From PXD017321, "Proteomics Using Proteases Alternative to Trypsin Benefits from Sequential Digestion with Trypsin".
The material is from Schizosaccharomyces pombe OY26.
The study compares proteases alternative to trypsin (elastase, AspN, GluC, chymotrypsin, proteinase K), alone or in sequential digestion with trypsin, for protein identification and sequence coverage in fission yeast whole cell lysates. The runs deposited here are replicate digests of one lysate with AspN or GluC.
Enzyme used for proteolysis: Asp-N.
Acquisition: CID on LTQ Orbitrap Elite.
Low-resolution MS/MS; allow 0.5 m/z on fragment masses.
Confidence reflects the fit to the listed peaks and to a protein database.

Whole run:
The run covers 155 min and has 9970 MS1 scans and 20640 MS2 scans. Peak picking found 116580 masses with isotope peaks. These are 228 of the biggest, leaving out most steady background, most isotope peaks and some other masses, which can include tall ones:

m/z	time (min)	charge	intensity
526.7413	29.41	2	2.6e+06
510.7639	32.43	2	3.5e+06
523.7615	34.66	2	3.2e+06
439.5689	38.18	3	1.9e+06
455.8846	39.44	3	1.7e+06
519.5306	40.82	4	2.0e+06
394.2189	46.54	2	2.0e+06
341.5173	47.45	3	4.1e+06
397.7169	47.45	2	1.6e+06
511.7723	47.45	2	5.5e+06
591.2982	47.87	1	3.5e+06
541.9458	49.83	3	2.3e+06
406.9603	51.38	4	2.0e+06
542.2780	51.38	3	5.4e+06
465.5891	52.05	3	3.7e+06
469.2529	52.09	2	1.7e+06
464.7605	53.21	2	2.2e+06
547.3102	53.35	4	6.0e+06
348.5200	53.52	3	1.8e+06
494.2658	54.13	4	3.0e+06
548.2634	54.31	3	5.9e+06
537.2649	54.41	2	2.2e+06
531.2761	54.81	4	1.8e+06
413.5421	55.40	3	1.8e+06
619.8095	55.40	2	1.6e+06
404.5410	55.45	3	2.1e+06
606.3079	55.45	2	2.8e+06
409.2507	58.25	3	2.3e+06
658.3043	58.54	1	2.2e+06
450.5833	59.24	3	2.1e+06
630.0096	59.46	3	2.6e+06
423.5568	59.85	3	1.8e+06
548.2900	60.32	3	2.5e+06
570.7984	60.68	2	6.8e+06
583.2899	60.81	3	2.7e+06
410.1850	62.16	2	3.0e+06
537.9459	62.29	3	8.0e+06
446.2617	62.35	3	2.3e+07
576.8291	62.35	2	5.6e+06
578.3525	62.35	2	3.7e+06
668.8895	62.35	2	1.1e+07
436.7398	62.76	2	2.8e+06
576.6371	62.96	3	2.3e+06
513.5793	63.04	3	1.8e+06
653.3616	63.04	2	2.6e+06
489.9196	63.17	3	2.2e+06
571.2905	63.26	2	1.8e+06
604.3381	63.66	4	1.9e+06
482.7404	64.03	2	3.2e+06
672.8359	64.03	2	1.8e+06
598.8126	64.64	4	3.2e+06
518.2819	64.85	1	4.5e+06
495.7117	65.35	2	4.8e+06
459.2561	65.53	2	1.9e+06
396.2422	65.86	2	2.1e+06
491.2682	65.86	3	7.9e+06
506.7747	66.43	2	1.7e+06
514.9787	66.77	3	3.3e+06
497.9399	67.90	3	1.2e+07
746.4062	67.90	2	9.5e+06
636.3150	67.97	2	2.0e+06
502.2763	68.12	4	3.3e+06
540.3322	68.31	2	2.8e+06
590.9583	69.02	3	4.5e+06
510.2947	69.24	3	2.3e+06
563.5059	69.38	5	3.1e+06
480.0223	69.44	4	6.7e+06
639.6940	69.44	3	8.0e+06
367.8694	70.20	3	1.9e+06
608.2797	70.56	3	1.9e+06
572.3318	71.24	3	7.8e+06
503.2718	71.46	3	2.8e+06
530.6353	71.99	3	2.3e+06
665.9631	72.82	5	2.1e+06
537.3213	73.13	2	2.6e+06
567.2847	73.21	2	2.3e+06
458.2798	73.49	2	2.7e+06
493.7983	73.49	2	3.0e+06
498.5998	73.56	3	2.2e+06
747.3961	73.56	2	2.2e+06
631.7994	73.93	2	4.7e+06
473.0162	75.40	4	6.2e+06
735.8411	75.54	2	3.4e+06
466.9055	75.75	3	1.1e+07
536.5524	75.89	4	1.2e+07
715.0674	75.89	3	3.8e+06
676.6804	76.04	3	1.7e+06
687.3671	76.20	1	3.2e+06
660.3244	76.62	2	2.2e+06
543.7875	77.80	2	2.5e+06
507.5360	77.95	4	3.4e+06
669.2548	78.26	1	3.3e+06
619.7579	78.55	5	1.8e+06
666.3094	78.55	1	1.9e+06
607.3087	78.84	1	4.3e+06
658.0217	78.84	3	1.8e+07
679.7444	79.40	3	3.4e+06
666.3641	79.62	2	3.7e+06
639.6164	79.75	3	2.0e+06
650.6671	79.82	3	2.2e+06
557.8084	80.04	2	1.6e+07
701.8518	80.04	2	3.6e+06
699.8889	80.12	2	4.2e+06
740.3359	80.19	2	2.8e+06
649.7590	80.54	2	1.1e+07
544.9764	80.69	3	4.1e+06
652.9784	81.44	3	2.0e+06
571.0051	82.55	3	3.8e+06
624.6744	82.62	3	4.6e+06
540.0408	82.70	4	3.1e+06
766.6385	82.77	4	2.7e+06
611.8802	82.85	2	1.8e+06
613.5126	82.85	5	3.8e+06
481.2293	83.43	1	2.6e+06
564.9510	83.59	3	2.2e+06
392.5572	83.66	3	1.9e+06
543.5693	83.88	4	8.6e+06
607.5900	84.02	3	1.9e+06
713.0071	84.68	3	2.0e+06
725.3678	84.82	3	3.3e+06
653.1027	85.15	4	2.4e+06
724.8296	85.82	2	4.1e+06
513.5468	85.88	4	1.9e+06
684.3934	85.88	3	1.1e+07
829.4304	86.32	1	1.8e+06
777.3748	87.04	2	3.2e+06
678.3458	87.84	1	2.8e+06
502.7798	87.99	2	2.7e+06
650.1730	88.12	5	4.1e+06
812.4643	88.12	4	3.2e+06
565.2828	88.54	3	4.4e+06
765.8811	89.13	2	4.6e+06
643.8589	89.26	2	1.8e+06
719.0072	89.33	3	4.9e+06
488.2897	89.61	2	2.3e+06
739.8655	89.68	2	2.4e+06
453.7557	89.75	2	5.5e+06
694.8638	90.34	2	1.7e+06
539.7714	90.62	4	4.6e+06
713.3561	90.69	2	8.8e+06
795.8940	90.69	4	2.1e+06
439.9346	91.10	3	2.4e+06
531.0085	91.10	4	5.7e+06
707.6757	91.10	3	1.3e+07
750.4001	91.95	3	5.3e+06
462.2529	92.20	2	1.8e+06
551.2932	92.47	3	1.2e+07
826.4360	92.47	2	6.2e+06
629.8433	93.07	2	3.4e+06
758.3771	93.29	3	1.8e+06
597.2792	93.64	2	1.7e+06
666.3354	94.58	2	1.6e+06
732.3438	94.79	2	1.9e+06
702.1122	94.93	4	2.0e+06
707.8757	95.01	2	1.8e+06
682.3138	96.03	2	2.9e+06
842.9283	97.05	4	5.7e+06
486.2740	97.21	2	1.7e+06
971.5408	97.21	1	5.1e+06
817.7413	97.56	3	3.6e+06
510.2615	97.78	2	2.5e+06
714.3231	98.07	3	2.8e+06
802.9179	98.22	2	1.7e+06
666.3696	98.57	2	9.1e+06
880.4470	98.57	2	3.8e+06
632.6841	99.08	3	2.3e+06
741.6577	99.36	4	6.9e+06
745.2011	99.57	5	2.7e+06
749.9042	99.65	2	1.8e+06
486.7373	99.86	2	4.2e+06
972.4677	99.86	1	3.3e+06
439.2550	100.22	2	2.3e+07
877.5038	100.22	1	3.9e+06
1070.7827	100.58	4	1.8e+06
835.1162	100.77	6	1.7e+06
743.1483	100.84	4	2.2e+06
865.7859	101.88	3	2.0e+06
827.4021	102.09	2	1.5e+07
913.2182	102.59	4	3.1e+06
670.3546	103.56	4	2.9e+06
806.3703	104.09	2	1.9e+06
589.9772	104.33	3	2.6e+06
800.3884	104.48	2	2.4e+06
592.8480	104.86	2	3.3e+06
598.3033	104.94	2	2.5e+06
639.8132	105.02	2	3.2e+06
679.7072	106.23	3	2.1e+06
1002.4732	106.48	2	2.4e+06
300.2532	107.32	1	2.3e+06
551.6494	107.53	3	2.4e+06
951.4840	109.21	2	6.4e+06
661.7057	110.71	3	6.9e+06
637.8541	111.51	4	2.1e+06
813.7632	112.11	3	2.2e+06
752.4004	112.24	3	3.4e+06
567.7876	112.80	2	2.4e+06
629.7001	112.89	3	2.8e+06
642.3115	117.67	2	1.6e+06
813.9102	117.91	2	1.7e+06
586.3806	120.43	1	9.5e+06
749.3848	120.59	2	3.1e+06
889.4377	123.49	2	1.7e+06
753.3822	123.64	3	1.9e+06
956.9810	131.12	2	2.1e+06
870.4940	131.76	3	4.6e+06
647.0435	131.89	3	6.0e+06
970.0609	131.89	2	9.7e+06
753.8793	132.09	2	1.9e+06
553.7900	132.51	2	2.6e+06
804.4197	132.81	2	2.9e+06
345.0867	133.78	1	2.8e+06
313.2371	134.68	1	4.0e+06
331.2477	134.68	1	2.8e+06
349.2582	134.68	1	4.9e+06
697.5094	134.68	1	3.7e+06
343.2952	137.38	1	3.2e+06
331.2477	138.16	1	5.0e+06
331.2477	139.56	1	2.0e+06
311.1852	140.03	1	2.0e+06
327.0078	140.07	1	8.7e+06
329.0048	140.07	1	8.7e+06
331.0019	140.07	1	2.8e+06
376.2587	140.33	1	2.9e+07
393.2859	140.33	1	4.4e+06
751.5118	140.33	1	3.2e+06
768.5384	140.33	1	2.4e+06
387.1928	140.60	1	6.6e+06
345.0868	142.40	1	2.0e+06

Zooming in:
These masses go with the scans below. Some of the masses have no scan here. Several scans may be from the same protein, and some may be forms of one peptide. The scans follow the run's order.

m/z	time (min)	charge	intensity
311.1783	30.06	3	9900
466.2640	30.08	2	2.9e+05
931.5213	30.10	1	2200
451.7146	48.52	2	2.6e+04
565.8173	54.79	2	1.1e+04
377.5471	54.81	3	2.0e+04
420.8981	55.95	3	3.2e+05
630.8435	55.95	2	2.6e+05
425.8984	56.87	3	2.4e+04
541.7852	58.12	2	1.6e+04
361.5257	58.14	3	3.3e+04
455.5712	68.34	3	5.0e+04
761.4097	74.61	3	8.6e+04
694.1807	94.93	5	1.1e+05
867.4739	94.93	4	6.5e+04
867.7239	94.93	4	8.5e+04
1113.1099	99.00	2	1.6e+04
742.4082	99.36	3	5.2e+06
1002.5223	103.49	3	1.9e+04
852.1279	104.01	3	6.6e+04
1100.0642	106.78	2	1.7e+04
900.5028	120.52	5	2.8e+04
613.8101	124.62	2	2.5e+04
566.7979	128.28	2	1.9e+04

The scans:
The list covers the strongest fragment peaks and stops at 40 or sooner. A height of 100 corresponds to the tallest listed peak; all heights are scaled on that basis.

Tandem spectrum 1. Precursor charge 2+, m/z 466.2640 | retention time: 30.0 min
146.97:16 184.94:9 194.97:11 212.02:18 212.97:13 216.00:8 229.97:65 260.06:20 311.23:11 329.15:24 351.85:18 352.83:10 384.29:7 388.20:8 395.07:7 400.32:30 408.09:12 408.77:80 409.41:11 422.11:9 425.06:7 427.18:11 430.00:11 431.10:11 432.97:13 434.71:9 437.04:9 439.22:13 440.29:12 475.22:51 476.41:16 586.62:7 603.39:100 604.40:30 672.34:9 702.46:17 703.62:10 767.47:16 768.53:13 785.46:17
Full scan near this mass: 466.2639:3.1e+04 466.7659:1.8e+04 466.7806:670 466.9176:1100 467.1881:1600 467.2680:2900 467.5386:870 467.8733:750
Proposed peptide: DNVKSKIQ
Estimated confidence: almost certain, 99%
Close rivals: nothing close
Source protein: Ubiquitin-ribosomal protein eS31A fusion protein (ubi3, P0C016) (or a close relative)
Assignments: 146.97 = y1 | 260.06 = y2 | 388.20 = y3 | 475.22 = y4 | 603.39 = y5 | 702.46 = y6 | 351.85 = y6(2+) | 408.77 = y7(2+) | 229.97 = b2 | 329.15 = b3 | 672.34 = b6 | 785.46 = b7 | 212.02 = b2-H2O | 439.22 = b4-H2O | 767.47 = b7-H2O | 384.29 = b7-H2O(2+) | 476.41 = y4 iso1 | 604.40 = y5 iso1 | 703.62 = y6 iso1

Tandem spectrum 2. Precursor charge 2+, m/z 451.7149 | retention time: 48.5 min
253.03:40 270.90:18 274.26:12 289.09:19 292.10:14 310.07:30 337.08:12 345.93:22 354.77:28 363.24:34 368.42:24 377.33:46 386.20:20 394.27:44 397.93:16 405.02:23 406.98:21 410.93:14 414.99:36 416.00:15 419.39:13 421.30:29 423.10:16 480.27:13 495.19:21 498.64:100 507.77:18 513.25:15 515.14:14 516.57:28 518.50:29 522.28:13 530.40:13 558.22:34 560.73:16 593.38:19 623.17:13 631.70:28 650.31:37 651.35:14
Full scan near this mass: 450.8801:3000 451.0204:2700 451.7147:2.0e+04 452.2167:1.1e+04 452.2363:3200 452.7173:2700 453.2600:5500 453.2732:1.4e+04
Proposed peptide: DHKVLC[Carbamidomethyl]M
Estimated confidence: almost certain, 99%
Close rivals: nothing close
Source protein: Succinate--CoA ligase [ADP-forming] subunit beta, mitochondrial (SPCC1620.08, O94415)
Assignments: 310.07 = y2 | 423.10 = y3 | 522.28 = y4 | 650.31 = y5 | 394.27 = y6(2+) | 253.03 = b2 | 480.27 = b4 | 593.38 = b5 | 377.33 = b6(2+) | 292.10 = y2-H2O | 363.24 = b3-H2O | 651.35 = y5 iso1

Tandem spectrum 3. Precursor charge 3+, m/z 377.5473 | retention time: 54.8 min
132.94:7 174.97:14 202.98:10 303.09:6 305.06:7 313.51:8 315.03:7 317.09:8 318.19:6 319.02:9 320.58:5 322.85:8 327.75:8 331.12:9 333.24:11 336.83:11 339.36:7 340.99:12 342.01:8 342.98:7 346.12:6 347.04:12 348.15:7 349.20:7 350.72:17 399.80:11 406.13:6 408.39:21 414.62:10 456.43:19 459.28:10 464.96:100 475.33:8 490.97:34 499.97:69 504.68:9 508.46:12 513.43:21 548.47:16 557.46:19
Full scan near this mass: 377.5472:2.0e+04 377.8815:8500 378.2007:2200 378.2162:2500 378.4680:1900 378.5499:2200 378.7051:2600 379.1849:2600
Proposed peptide: DSIRSLRGLN
Estimated confidence: almost certain, 99%
Close rivals: nothing close
Source protein: RNA-binding post-transcriptional regulator cip2 (cip2, Q09868)
Assignments: 132.94 = y1 | 303.09 = y3 | 459.28 = y4 | 408.39 = y7(2+) | 464.96 = y8(2+) | 508.46 = y9(2+) | 202.98 = b2 | 336.83 = b6(2+) | 414.62 = b7(2+) | 499.97 = b9(2+) | 490.97 = b9-H2O(2+) | 174.97 = a2

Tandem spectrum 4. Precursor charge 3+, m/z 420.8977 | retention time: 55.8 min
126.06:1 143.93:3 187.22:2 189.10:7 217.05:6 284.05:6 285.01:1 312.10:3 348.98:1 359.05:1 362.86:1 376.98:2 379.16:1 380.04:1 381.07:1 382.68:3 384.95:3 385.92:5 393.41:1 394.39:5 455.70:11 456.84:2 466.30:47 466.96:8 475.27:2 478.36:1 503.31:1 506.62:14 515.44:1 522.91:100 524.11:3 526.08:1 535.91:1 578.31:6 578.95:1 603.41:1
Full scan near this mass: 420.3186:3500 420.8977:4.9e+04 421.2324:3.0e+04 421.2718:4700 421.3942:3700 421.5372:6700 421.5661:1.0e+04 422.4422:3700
Proposed peptide: DTIDNVKSKIQ
Estimated confidence: highly likely, 90%
Close rivals: nothing close
Source protein: Ubiquitin-ribosomal protein eS31A fusion protein (ubi3, P0C016) (or a close relative)
Assignments: 475.27 = y4 | 466.30 = y8(2+) | 522.91 = y9(2+) | 382.68 = y10(3+) | 217.05 = b2 | 312.10 = b3-H2O | 189.10 = a2

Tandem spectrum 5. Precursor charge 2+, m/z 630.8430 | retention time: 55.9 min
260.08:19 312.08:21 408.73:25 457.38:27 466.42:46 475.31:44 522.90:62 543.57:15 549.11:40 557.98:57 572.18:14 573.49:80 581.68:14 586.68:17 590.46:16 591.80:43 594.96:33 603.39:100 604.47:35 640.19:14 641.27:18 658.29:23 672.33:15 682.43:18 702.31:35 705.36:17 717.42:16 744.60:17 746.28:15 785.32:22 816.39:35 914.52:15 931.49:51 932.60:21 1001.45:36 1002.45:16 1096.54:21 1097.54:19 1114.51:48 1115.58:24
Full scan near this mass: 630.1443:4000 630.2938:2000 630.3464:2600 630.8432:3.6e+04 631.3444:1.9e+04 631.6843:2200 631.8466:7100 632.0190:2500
Same neutral mass as scan 4, at another charge and at about the same time. Recurring here: that scan's y4, y8(2+) and y9(2+).
Proposed peptide: DTIDNVKSKIQ
Estimated confidence: almost certain, 99%
Close rivals: nothing close
Source protein: Ubiquitin-ribosomal protein eS31A fusion protein (ubi3, P0C016) (or a close relative)
Assignments: 260.08 = y2 | 475.31 = y4 | 603.39 = y5 | 702.31 = y6 | 816.39 = y7 | 408.73 = y7(2+) | 931.49 = y8 | 466.42 = y8(2+) | 522.90 = y9(2+) | 573.49 = y10(2+) | 658.29 = b6 | 1001.45 = b9 | 1114.51 = b10 | 557.98 = b10(2+) | 914.52 = y8-NH3 | 312.08 = b3-H2O | 640.19 = b6-H2O | 641.27 = b6-NH3 | 1096.54 = b10-H2O | 604.47 = y5 iso1 | 932.60 = y8 iso1 | 1002.45 = b9 iso1 | 1115.58 = b10 iso1

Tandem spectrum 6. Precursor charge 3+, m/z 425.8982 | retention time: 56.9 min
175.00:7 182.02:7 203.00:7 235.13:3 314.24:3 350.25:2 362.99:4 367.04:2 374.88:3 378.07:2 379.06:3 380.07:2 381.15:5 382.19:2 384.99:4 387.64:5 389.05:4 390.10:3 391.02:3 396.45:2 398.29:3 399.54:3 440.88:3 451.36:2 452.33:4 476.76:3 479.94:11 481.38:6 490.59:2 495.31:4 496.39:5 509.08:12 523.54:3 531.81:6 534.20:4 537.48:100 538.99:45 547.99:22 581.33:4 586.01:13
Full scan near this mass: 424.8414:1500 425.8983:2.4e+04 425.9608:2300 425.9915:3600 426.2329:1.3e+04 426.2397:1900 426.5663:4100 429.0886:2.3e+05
Proposed peptide: DSGLRGGVRPVY
Estimated confidence: almost certain, 99%
Close rivals: nothing close
Source protein: Succinate--CoA ligase [ADP-forming] subunit beta, mitochondrial (SPCC1620.08, O94415)
Assignments: 182.02 = y1 | 378.07 = y3 | 534.20 = y4 | 509.08 = y9(2+) | 537.48 = y10(2+) | 203.00 = b2 | 586.01 = b6 | 547.99 = b11(2+) | 538.99 = b11-H2O(2+) | 175.00 = a2

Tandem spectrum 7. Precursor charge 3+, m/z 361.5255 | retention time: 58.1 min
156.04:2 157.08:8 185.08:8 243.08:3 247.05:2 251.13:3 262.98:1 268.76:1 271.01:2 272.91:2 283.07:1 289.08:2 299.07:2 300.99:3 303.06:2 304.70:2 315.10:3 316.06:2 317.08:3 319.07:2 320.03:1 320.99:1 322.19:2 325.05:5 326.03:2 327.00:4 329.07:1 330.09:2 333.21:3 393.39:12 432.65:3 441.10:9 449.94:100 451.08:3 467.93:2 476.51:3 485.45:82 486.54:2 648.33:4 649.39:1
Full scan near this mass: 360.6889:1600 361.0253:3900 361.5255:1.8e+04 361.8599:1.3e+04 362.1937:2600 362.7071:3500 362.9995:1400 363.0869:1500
Proposed peptide: LALHEYISH
Estimated confidence: almost certain, 99%
Close rivals: nothing close
Source protein: Succinate--CoA ligase [ADP-forming] subunit beta, mitochondrial (SPCC1620.08, O94415)
Assignments: 156.04 = y1 | 243.08 = y2 | 648.33 = y5 | 393.39 = y6(2+) | 449.94 = y7(2+) | 485.45 = y8(2+) | 185.08 = b2 | 441.10 = y7-H2O(2+) | 157.08 = a2 | 649.39 = y5 iso1

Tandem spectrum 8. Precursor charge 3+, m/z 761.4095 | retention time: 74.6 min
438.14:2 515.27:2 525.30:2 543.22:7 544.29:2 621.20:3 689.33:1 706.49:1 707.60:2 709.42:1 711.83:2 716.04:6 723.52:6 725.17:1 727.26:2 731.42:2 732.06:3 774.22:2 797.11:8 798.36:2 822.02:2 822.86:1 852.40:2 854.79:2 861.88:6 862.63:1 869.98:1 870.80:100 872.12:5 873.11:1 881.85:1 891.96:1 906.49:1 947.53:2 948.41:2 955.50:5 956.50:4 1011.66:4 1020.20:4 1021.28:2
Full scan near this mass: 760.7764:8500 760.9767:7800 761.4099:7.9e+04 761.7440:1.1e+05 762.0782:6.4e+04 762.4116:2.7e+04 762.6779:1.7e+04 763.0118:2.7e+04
Proposed peptide: DKEGIPPDQQRLIFAGKQLE
Estimated confidence: highly likely, 90%
Close rivals: nothing close
Source protein: Ubiquitin-ribosomal protein eS31A fusion protein (ubi3, P0C016) (or a close relative)
Assignments: 716.04 = y12(2+) | 822.02 = y14(2+) | 870.80 = y15(2+) | 955.50 = y17(2+) | 1020.20 = y18(2+) | 543.22 = b5 | 947.53 = b17(2+) | 525.30 = b5-H2O | 544.29 = b5 iso1

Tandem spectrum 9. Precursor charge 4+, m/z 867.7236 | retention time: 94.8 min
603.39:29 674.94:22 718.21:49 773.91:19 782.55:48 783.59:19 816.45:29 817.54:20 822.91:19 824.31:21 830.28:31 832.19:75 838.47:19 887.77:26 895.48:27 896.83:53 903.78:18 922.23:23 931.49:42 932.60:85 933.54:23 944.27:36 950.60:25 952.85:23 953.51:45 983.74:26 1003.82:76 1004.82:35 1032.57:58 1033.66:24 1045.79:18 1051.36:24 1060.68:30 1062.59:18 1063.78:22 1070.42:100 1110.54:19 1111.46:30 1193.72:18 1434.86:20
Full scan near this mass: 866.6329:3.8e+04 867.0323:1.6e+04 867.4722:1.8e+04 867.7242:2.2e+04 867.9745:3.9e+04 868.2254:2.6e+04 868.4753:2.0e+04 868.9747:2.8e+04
Proposed peptide: MQIFVKTLTGKTITLEVESSDTIDNVKSKIQ picked at isotope +1
Estimated confidence: almost certain, 98%
Close rivals: nothing close
Source protein: Ubiquitin-ribosomal protein eS31A fusion protein (ubi3, P0C016) (or a close relative)
Assignments: 603.39 = y5 | 816.45 = y7 | 931.49 = y8 | 1434.86 = y13 | 832.19 = y15(2+) | 896.83 = y16(2+) | 1003.82 = y18(2+) | 1110.54 = y20(2+) | 1032.57 = y28(3+) | 1062.59 = b9 | 838.47 = b15(2+) | 822.91 = y15-H2O(2+) | 952.85 = b17(2+) or y17(2+)

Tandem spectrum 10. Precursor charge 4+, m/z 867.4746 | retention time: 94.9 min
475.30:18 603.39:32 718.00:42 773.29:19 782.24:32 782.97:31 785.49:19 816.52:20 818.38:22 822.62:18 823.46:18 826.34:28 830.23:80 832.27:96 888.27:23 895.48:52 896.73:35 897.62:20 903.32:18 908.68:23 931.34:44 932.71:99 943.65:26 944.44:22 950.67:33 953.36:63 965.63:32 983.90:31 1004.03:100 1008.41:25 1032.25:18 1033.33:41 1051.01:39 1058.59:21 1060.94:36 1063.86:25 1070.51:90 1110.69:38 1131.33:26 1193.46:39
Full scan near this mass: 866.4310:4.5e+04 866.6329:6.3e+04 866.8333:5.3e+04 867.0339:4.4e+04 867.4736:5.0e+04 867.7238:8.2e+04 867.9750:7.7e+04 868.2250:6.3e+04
Compared with scan 5, this peptide measures about 2206.20 Da heavier. Recurring here: scan 5's y4, y5, y7 and y8.
Proposed peptide: MQIFVKTLTGKTITLEVESSDTIDNVKSKIQ
Estimated confidence: highly likely, 90%
Close rivals: nothing close
Source protein: Ubiquitin-ribosomal protein eS31A fusion protein (ubi3, P0C016) (or a close relative)
Assignments: 475.30 = y4 | 603.39 = y5 | 816.52 = y7 | 931.34 = y8 | 718.00 = y13(2+) | 832.27 = y15(2+) | 896.73 = y16(2+) | 953.36 = y17(2+) | 1110.69 = y20(2+) | 1032.25 = y28(3+) | 903.32 = b16(2+) | 1060.94 = b19(2+) | 943.65 = b17-H2O(2+) or b8-H2O

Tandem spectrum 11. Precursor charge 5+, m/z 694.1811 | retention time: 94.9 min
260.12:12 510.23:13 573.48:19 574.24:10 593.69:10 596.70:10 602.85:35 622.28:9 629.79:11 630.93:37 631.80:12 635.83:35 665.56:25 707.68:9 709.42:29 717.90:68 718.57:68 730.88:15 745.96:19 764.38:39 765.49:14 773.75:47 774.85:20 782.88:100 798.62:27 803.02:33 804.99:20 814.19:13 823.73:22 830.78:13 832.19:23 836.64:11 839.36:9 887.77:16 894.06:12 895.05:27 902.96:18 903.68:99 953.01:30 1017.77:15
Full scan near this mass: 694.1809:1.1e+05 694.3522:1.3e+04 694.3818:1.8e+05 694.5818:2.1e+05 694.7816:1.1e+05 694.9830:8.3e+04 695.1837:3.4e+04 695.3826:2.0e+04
The same neutral mass as scan 10, in a different charge state and at about the same time. Recurring here: that scan's b16(2+), y13(2+) and y15(2+).
Proposed peptide: MQIFVKTLTGKTITLEVESSDTIDNVKSKIQ
Estimated confidence: about even, 60%
Close rivals: nothing close
Source protein: Ubiquitin-ribosomal protein eS31A fusion protein (ubi3, P0C016) (or a close relative), if the peptide is right
Assignments: 573.48 = y10(2+) | 630.93 = y11(2+) | 717.90 = y13(2+) | 832.19 = y15(2+) | 902.96 = b16(2+) | 894.06 = b16-H2O(2+) | 260.12 = y2 or b2 | 635.83 = y17(3+) or b17(3+) | 953.01 = y17(2+) or b17(2+)

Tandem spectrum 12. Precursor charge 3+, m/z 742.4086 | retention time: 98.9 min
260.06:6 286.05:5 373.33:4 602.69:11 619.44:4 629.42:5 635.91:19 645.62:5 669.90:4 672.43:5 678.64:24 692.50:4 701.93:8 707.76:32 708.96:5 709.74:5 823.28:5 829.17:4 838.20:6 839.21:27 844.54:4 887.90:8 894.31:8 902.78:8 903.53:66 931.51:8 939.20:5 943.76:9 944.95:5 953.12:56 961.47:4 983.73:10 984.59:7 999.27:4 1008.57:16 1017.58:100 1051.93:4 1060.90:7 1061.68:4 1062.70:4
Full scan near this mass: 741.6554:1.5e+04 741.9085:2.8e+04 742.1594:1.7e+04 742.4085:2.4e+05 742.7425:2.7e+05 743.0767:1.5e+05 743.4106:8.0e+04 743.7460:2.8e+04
Proposed peptide: MQIFVKTLTGKTITLEVESS
Estimated confidence: highly likely, 90%
Close rivals: nothing close
Source protein: Ubiquitin-ribosomal protein eS31A fusion protein (ubi3, P0C016) (or a close relative)
Assignments: 983.73 = y18(2+) | 260.06 = b2 | 373.33 = b3 | 619.44 = b5 | 961.47 = b8 | 1062.70 = b9 | 902.78 = b16(2+) | 602.69 = b16(3+) | 678.64 = b18(3+) | 1060.90 = b19(2+) | 707.76 = b19(3+) | 844.54 = y16-H2O(2+) | 943.76 = b17-H2O(2+)

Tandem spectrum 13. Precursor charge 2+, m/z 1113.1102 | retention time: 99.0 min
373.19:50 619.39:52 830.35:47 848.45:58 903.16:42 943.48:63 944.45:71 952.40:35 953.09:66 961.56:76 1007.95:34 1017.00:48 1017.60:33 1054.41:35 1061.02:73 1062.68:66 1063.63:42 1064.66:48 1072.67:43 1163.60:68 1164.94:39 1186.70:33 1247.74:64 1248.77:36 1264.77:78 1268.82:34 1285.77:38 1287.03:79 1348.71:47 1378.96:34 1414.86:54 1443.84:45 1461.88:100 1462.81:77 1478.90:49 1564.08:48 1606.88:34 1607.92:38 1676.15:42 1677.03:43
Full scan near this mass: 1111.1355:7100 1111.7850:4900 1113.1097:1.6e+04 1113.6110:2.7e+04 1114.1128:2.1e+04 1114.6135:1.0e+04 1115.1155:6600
Same neutral mass as scan 12, at another charge and at about the same time. Recurring here: that scan's b3, b5, b8, b9 and b16(2+).
Proposed peptide: MQIFVKTLTGKTITLEVESS
Estimated confidence: almost certain, 99%
Close rivals: nothing close
Source protein: Ubiquitin-ribosomal protein eS31A fusion protein (ubi3, P0C016) (or a close relative)
Assignments: 1163.60 = y11 | 1264.77 = y12 | 1478.90 = y14 | 1606.88 = y15 | 373.19 = b3 | 619.39 = b5 | 848.45 = b7 | 961.56 = b8 | 1062.68 = b9 | 1247.74 = b11 | 1348.71 = b12 | 1461.88 = b13 | 1676.15 = b15 | 903.16 = b16(2+) | 1443.84 = b13-H2O | 1063.63 = b9 iso1 | 1248.77 = b11 iso1 | 1462.81 = b13 iso1 | 1607.92 = y15 iso1 | 1677.03 = b15 iso1

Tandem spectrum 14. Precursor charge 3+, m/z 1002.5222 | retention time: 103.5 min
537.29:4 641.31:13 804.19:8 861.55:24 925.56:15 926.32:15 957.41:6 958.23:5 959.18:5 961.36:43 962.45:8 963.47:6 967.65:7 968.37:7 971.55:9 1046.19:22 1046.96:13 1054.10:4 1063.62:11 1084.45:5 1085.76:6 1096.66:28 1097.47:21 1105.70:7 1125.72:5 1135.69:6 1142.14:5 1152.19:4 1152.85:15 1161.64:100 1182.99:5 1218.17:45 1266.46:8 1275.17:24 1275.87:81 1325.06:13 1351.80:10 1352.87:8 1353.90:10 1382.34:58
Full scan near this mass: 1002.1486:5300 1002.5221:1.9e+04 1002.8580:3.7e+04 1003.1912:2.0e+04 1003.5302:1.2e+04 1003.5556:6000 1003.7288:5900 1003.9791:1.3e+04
Proposed peptide: DQGGVDIETVAAENPSAIIKRSLPNSPNL
Estimated confidence: highly likely, 90%
Close rivals: nothing close
Source protein: Succinate--CoA ligase [ADP-forming] subunit beta, mitochondrial (SPCC1620.08, O94415)
Assignments: 641.31 = y6 | 1125.72 = y10 | 1351.80 = y12 | 804.19 = y15(2+) | 925.56 = y17(2+) | 961.36 = y18(2+) | 1046.19 = y20(2+) | 1096.66 = y21(2+) | 1275.17 = y24(2+) | 1325.06 = y25(2+) | 1085.76 = b11 | 1182.99 = b23(2+) | 1152.19 = y22-H2O(2+) | 1352.87 = y12 iso1

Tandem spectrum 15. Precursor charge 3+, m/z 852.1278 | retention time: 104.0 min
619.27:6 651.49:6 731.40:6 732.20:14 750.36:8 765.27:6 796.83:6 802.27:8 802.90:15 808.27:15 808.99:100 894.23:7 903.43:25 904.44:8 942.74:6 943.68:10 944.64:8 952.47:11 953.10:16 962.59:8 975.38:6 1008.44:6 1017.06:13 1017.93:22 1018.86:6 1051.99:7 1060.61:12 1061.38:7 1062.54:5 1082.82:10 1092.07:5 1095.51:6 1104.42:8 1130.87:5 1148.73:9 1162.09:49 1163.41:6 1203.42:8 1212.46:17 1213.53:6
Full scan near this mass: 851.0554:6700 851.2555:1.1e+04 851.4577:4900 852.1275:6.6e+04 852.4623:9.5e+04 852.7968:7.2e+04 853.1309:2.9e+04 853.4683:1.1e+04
Proposed peptide: MQIFVKTLTGKTITLEVESSDTI
Estimated confidence: almost certain, 99%
Close rivals: nothing close
Source protein: Ubiquitin-ribosomal protein eS31A fusion protein (ubi3, P0C016) (or a close relative)
Assignments: 750.36 = y7 | 1017.93 = y19(2+) | 619.27 = b5 | 731.40 = b13(2+) | 903.43 = b16(2+) | 952.47 = b17(2+) | 1017.06 = b18(2+) | 1060.61 = b19(2+) | 1162.09 = b21(2+) | 1082.82 = y20-H2O(2+) | 943.68 = b17-H2O(2+) or b8-H2O | 1203.42 = b22-H2O(2+) or y22-H2O(2+) | 1212.46 = y22(2+) or b22(2+)

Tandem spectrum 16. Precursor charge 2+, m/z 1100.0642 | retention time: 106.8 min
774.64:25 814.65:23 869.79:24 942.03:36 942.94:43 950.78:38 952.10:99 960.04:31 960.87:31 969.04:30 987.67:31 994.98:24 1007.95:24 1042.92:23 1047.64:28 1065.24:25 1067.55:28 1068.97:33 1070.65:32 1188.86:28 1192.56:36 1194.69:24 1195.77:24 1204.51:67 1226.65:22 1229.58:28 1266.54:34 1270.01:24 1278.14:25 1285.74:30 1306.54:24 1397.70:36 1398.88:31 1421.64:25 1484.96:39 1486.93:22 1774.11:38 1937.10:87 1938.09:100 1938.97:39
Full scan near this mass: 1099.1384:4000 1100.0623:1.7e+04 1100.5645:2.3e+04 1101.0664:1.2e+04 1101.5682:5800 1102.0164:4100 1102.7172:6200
Proposed peptide: DVLKNSGPATTSLLSSTTYPF
Estimated confidence: highly likely, 90%
Close rivals: nothing close
Source protein: RNA-binding post-transcriptional regulator cip2 (cip2, Q09868)
Assignments: 1042.92 = y20(2+) | 1397.70 = b14 | 1484.96 = b15 | 1774.11 = b18 | 1937.10 = b19 | 1067.55 = b11-NH3 | 1398.88 = b14 iso1 | 1938.09 = b19 iso1

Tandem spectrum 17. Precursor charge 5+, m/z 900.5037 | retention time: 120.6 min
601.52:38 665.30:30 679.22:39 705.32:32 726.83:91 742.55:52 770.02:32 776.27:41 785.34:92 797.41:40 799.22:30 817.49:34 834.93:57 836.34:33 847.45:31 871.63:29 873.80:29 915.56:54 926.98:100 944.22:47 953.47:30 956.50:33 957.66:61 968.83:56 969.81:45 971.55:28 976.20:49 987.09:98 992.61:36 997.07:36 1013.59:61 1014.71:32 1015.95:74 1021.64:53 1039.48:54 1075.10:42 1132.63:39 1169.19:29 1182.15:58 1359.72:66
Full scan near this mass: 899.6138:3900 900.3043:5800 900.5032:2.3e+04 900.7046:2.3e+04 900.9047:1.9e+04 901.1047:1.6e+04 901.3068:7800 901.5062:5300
Proposed peptide: no peptide assigned

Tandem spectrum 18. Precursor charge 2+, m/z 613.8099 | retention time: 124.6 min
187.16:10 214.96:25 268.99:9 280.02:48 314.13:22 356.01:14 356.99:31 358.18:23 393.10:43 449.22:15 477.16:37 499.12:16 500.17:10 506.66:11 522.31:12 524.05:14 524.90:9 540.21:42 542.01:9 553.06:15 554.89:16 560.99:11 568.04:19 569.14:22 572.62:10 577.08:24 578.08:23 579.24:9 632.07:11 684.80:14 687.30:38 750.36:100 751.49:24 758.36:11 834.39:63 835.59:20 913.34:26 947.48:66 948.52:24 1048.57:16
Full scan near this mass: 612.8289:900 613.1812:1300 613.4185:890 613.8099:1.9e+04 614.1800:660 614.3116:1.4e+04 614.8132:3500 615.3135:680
Proposed peptide: DVVYPIFITC[Carbamidomethyl]
Estimated confidence: almost certain, 99%
Close rivals: nothing close
Source protein: Protein sco1 (sco1, O42899)
Assignments: 280.02 = y2 | 393.10 = y3 | 540.21 = y4 | 750.36 = y6 | 913.34 = y7 | 214.96 = b2 | 314.13 = b3 | 477.16 = b4 | 687.30 = b6 | 834.39 = b7 | 947.48 = b8 | 1048.57 = b9 | 187.16 = a2 | 449.22 = a4 | 751.49 = y6 iso1 | 948.52 = b8 iso1

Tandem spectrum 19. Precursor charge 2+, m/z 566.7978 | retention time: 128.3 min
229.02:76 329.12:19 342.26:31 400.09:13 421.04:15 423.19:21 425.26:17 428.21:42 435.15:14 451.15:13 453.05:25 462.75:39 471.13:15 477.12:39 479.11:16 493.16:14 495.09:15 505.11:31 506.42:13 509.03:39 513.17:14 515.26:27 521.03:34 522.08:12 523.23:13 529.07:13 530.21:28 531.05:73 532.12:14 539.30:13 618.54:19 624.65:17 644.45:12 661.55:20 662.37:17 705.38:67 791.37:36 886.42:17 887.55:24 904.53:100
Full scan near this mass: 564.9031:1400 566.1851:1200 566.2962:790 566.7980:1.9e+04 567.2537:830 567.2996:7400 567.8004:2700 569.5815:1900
Proposed peptide: DVNVSFELPL
Estimated confidence: almost certain, 99%
Close rivals: nothing close
Source protein: Succinate--CoA ligase [ADP-forming] subunit beta, mitochondrial (SPCC1620.08, O94415)
Assignments: 229.02 = y2 | 342.26 = y3 | 705.38 = y6 | 329.12 = b3 | 428.21 = b4 | 515.26 = b5 | 791.37 = b7 | 904.53 = b8 | 886.42 = b8-H2O

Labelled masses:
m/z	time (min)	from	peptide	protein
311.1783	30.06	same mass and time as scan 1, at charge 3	DNVKSKIQ	ubi3 (or a close relative)
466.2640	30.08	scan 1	DNVKSKIQ	ubi3 (or a close relative)
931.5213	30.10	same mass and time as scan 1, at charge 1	DNVKSKIQ	ubi3 (or a close relative)
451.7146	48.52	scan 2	DHKVLC[Carbamidomethyl]M	SPCC1620.08
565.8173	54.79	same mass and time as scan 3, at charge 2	DSIRSLRGLN	cip2
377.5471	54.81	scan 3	DSIRSLRGLN	cip2
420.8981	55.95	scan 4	DTIDNVKSKIQ	ubi3 (or a close relative)
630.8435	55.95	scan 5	DTIDNVKSKIQ	ubi3 (or a close relative)
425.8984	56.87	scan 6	DSGLRGGVRPVY	SPCC1620.08
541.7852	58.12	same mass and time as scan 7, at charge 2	LALHEYISH	SPCC1620.08
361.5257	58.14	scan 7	LALHEYISH	SPCC1620.08
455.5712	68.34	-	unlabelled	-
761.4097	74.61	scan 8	DKEGIPPDQQRLIFAGKQLE	ubi3 (or a close relative)
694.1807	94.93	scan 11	MQIFVKTLTGKTITLEVESSDTIDNVKSKIQ (uncertain)	ubi3 (or a close relative), if the peptide is right
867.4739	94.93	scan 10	MQIFVKTLTGKTITLEVESSDTIDNVKSKIQ	ubi3 (or a close relative)
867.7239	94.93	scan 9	MQIFVKTLTGKTITLEVESSDTIDNVKSKIQ picked at isotope +1	ubi3 (or a close relative)
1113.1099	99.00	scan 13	MQIFVKTLTGKTITLEVESS	ubi3 (or a close relative)
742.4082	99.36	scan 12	MQIFVKTLTGKTITLEVESS	ubi3 (or a close relative)
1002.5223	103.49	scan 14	DQGGVDIETVAAENPSAIIKRSLPNSPNL	SPCC1620.08
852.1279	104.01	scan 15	MQIFVKTLTGKTITLEVESSDTI	ubi3 (or a close relative)
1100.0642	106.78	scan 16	DVLKNSGPATTSLLSSTTYPF	cip2
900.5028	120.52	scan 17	unlabelled	-
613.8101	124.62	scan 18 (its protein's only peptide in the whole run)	DVVYPIFITC[Carbamidomethyl]	sco1 (rests on one peptide)
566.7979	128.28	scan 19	DVNVSFELPL	SPCC1620.08

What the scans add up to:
- Scans 1, 4, 5, 8, 9, 10, 12, 13 and 15: 6 peptides of Ubiquitin-ribosomal protein eS31A fusion protein (ubi3, P0C016). These scans cover residues 1-51 of its 150 residues. Each could also come from a close relative. Scan 11 may belong here too.
- Scans 2, 6, 7, 14 and 19: 5 peptides of Succinate--CoA ligase [ADP-forming] subunit beta, mitochondrial (SPCC1620.08, O94415). These scans cover residues 23-31, 82-93, 156-184, 235-241 and 424-433 of its 433 residues.
- Scans 3 and 16: 2 peptides of RNA-binding post-transcriptional regulator cip2 (cip2, Q09868). These scans cover residues 166-186 and 497-506 of its 576 residues.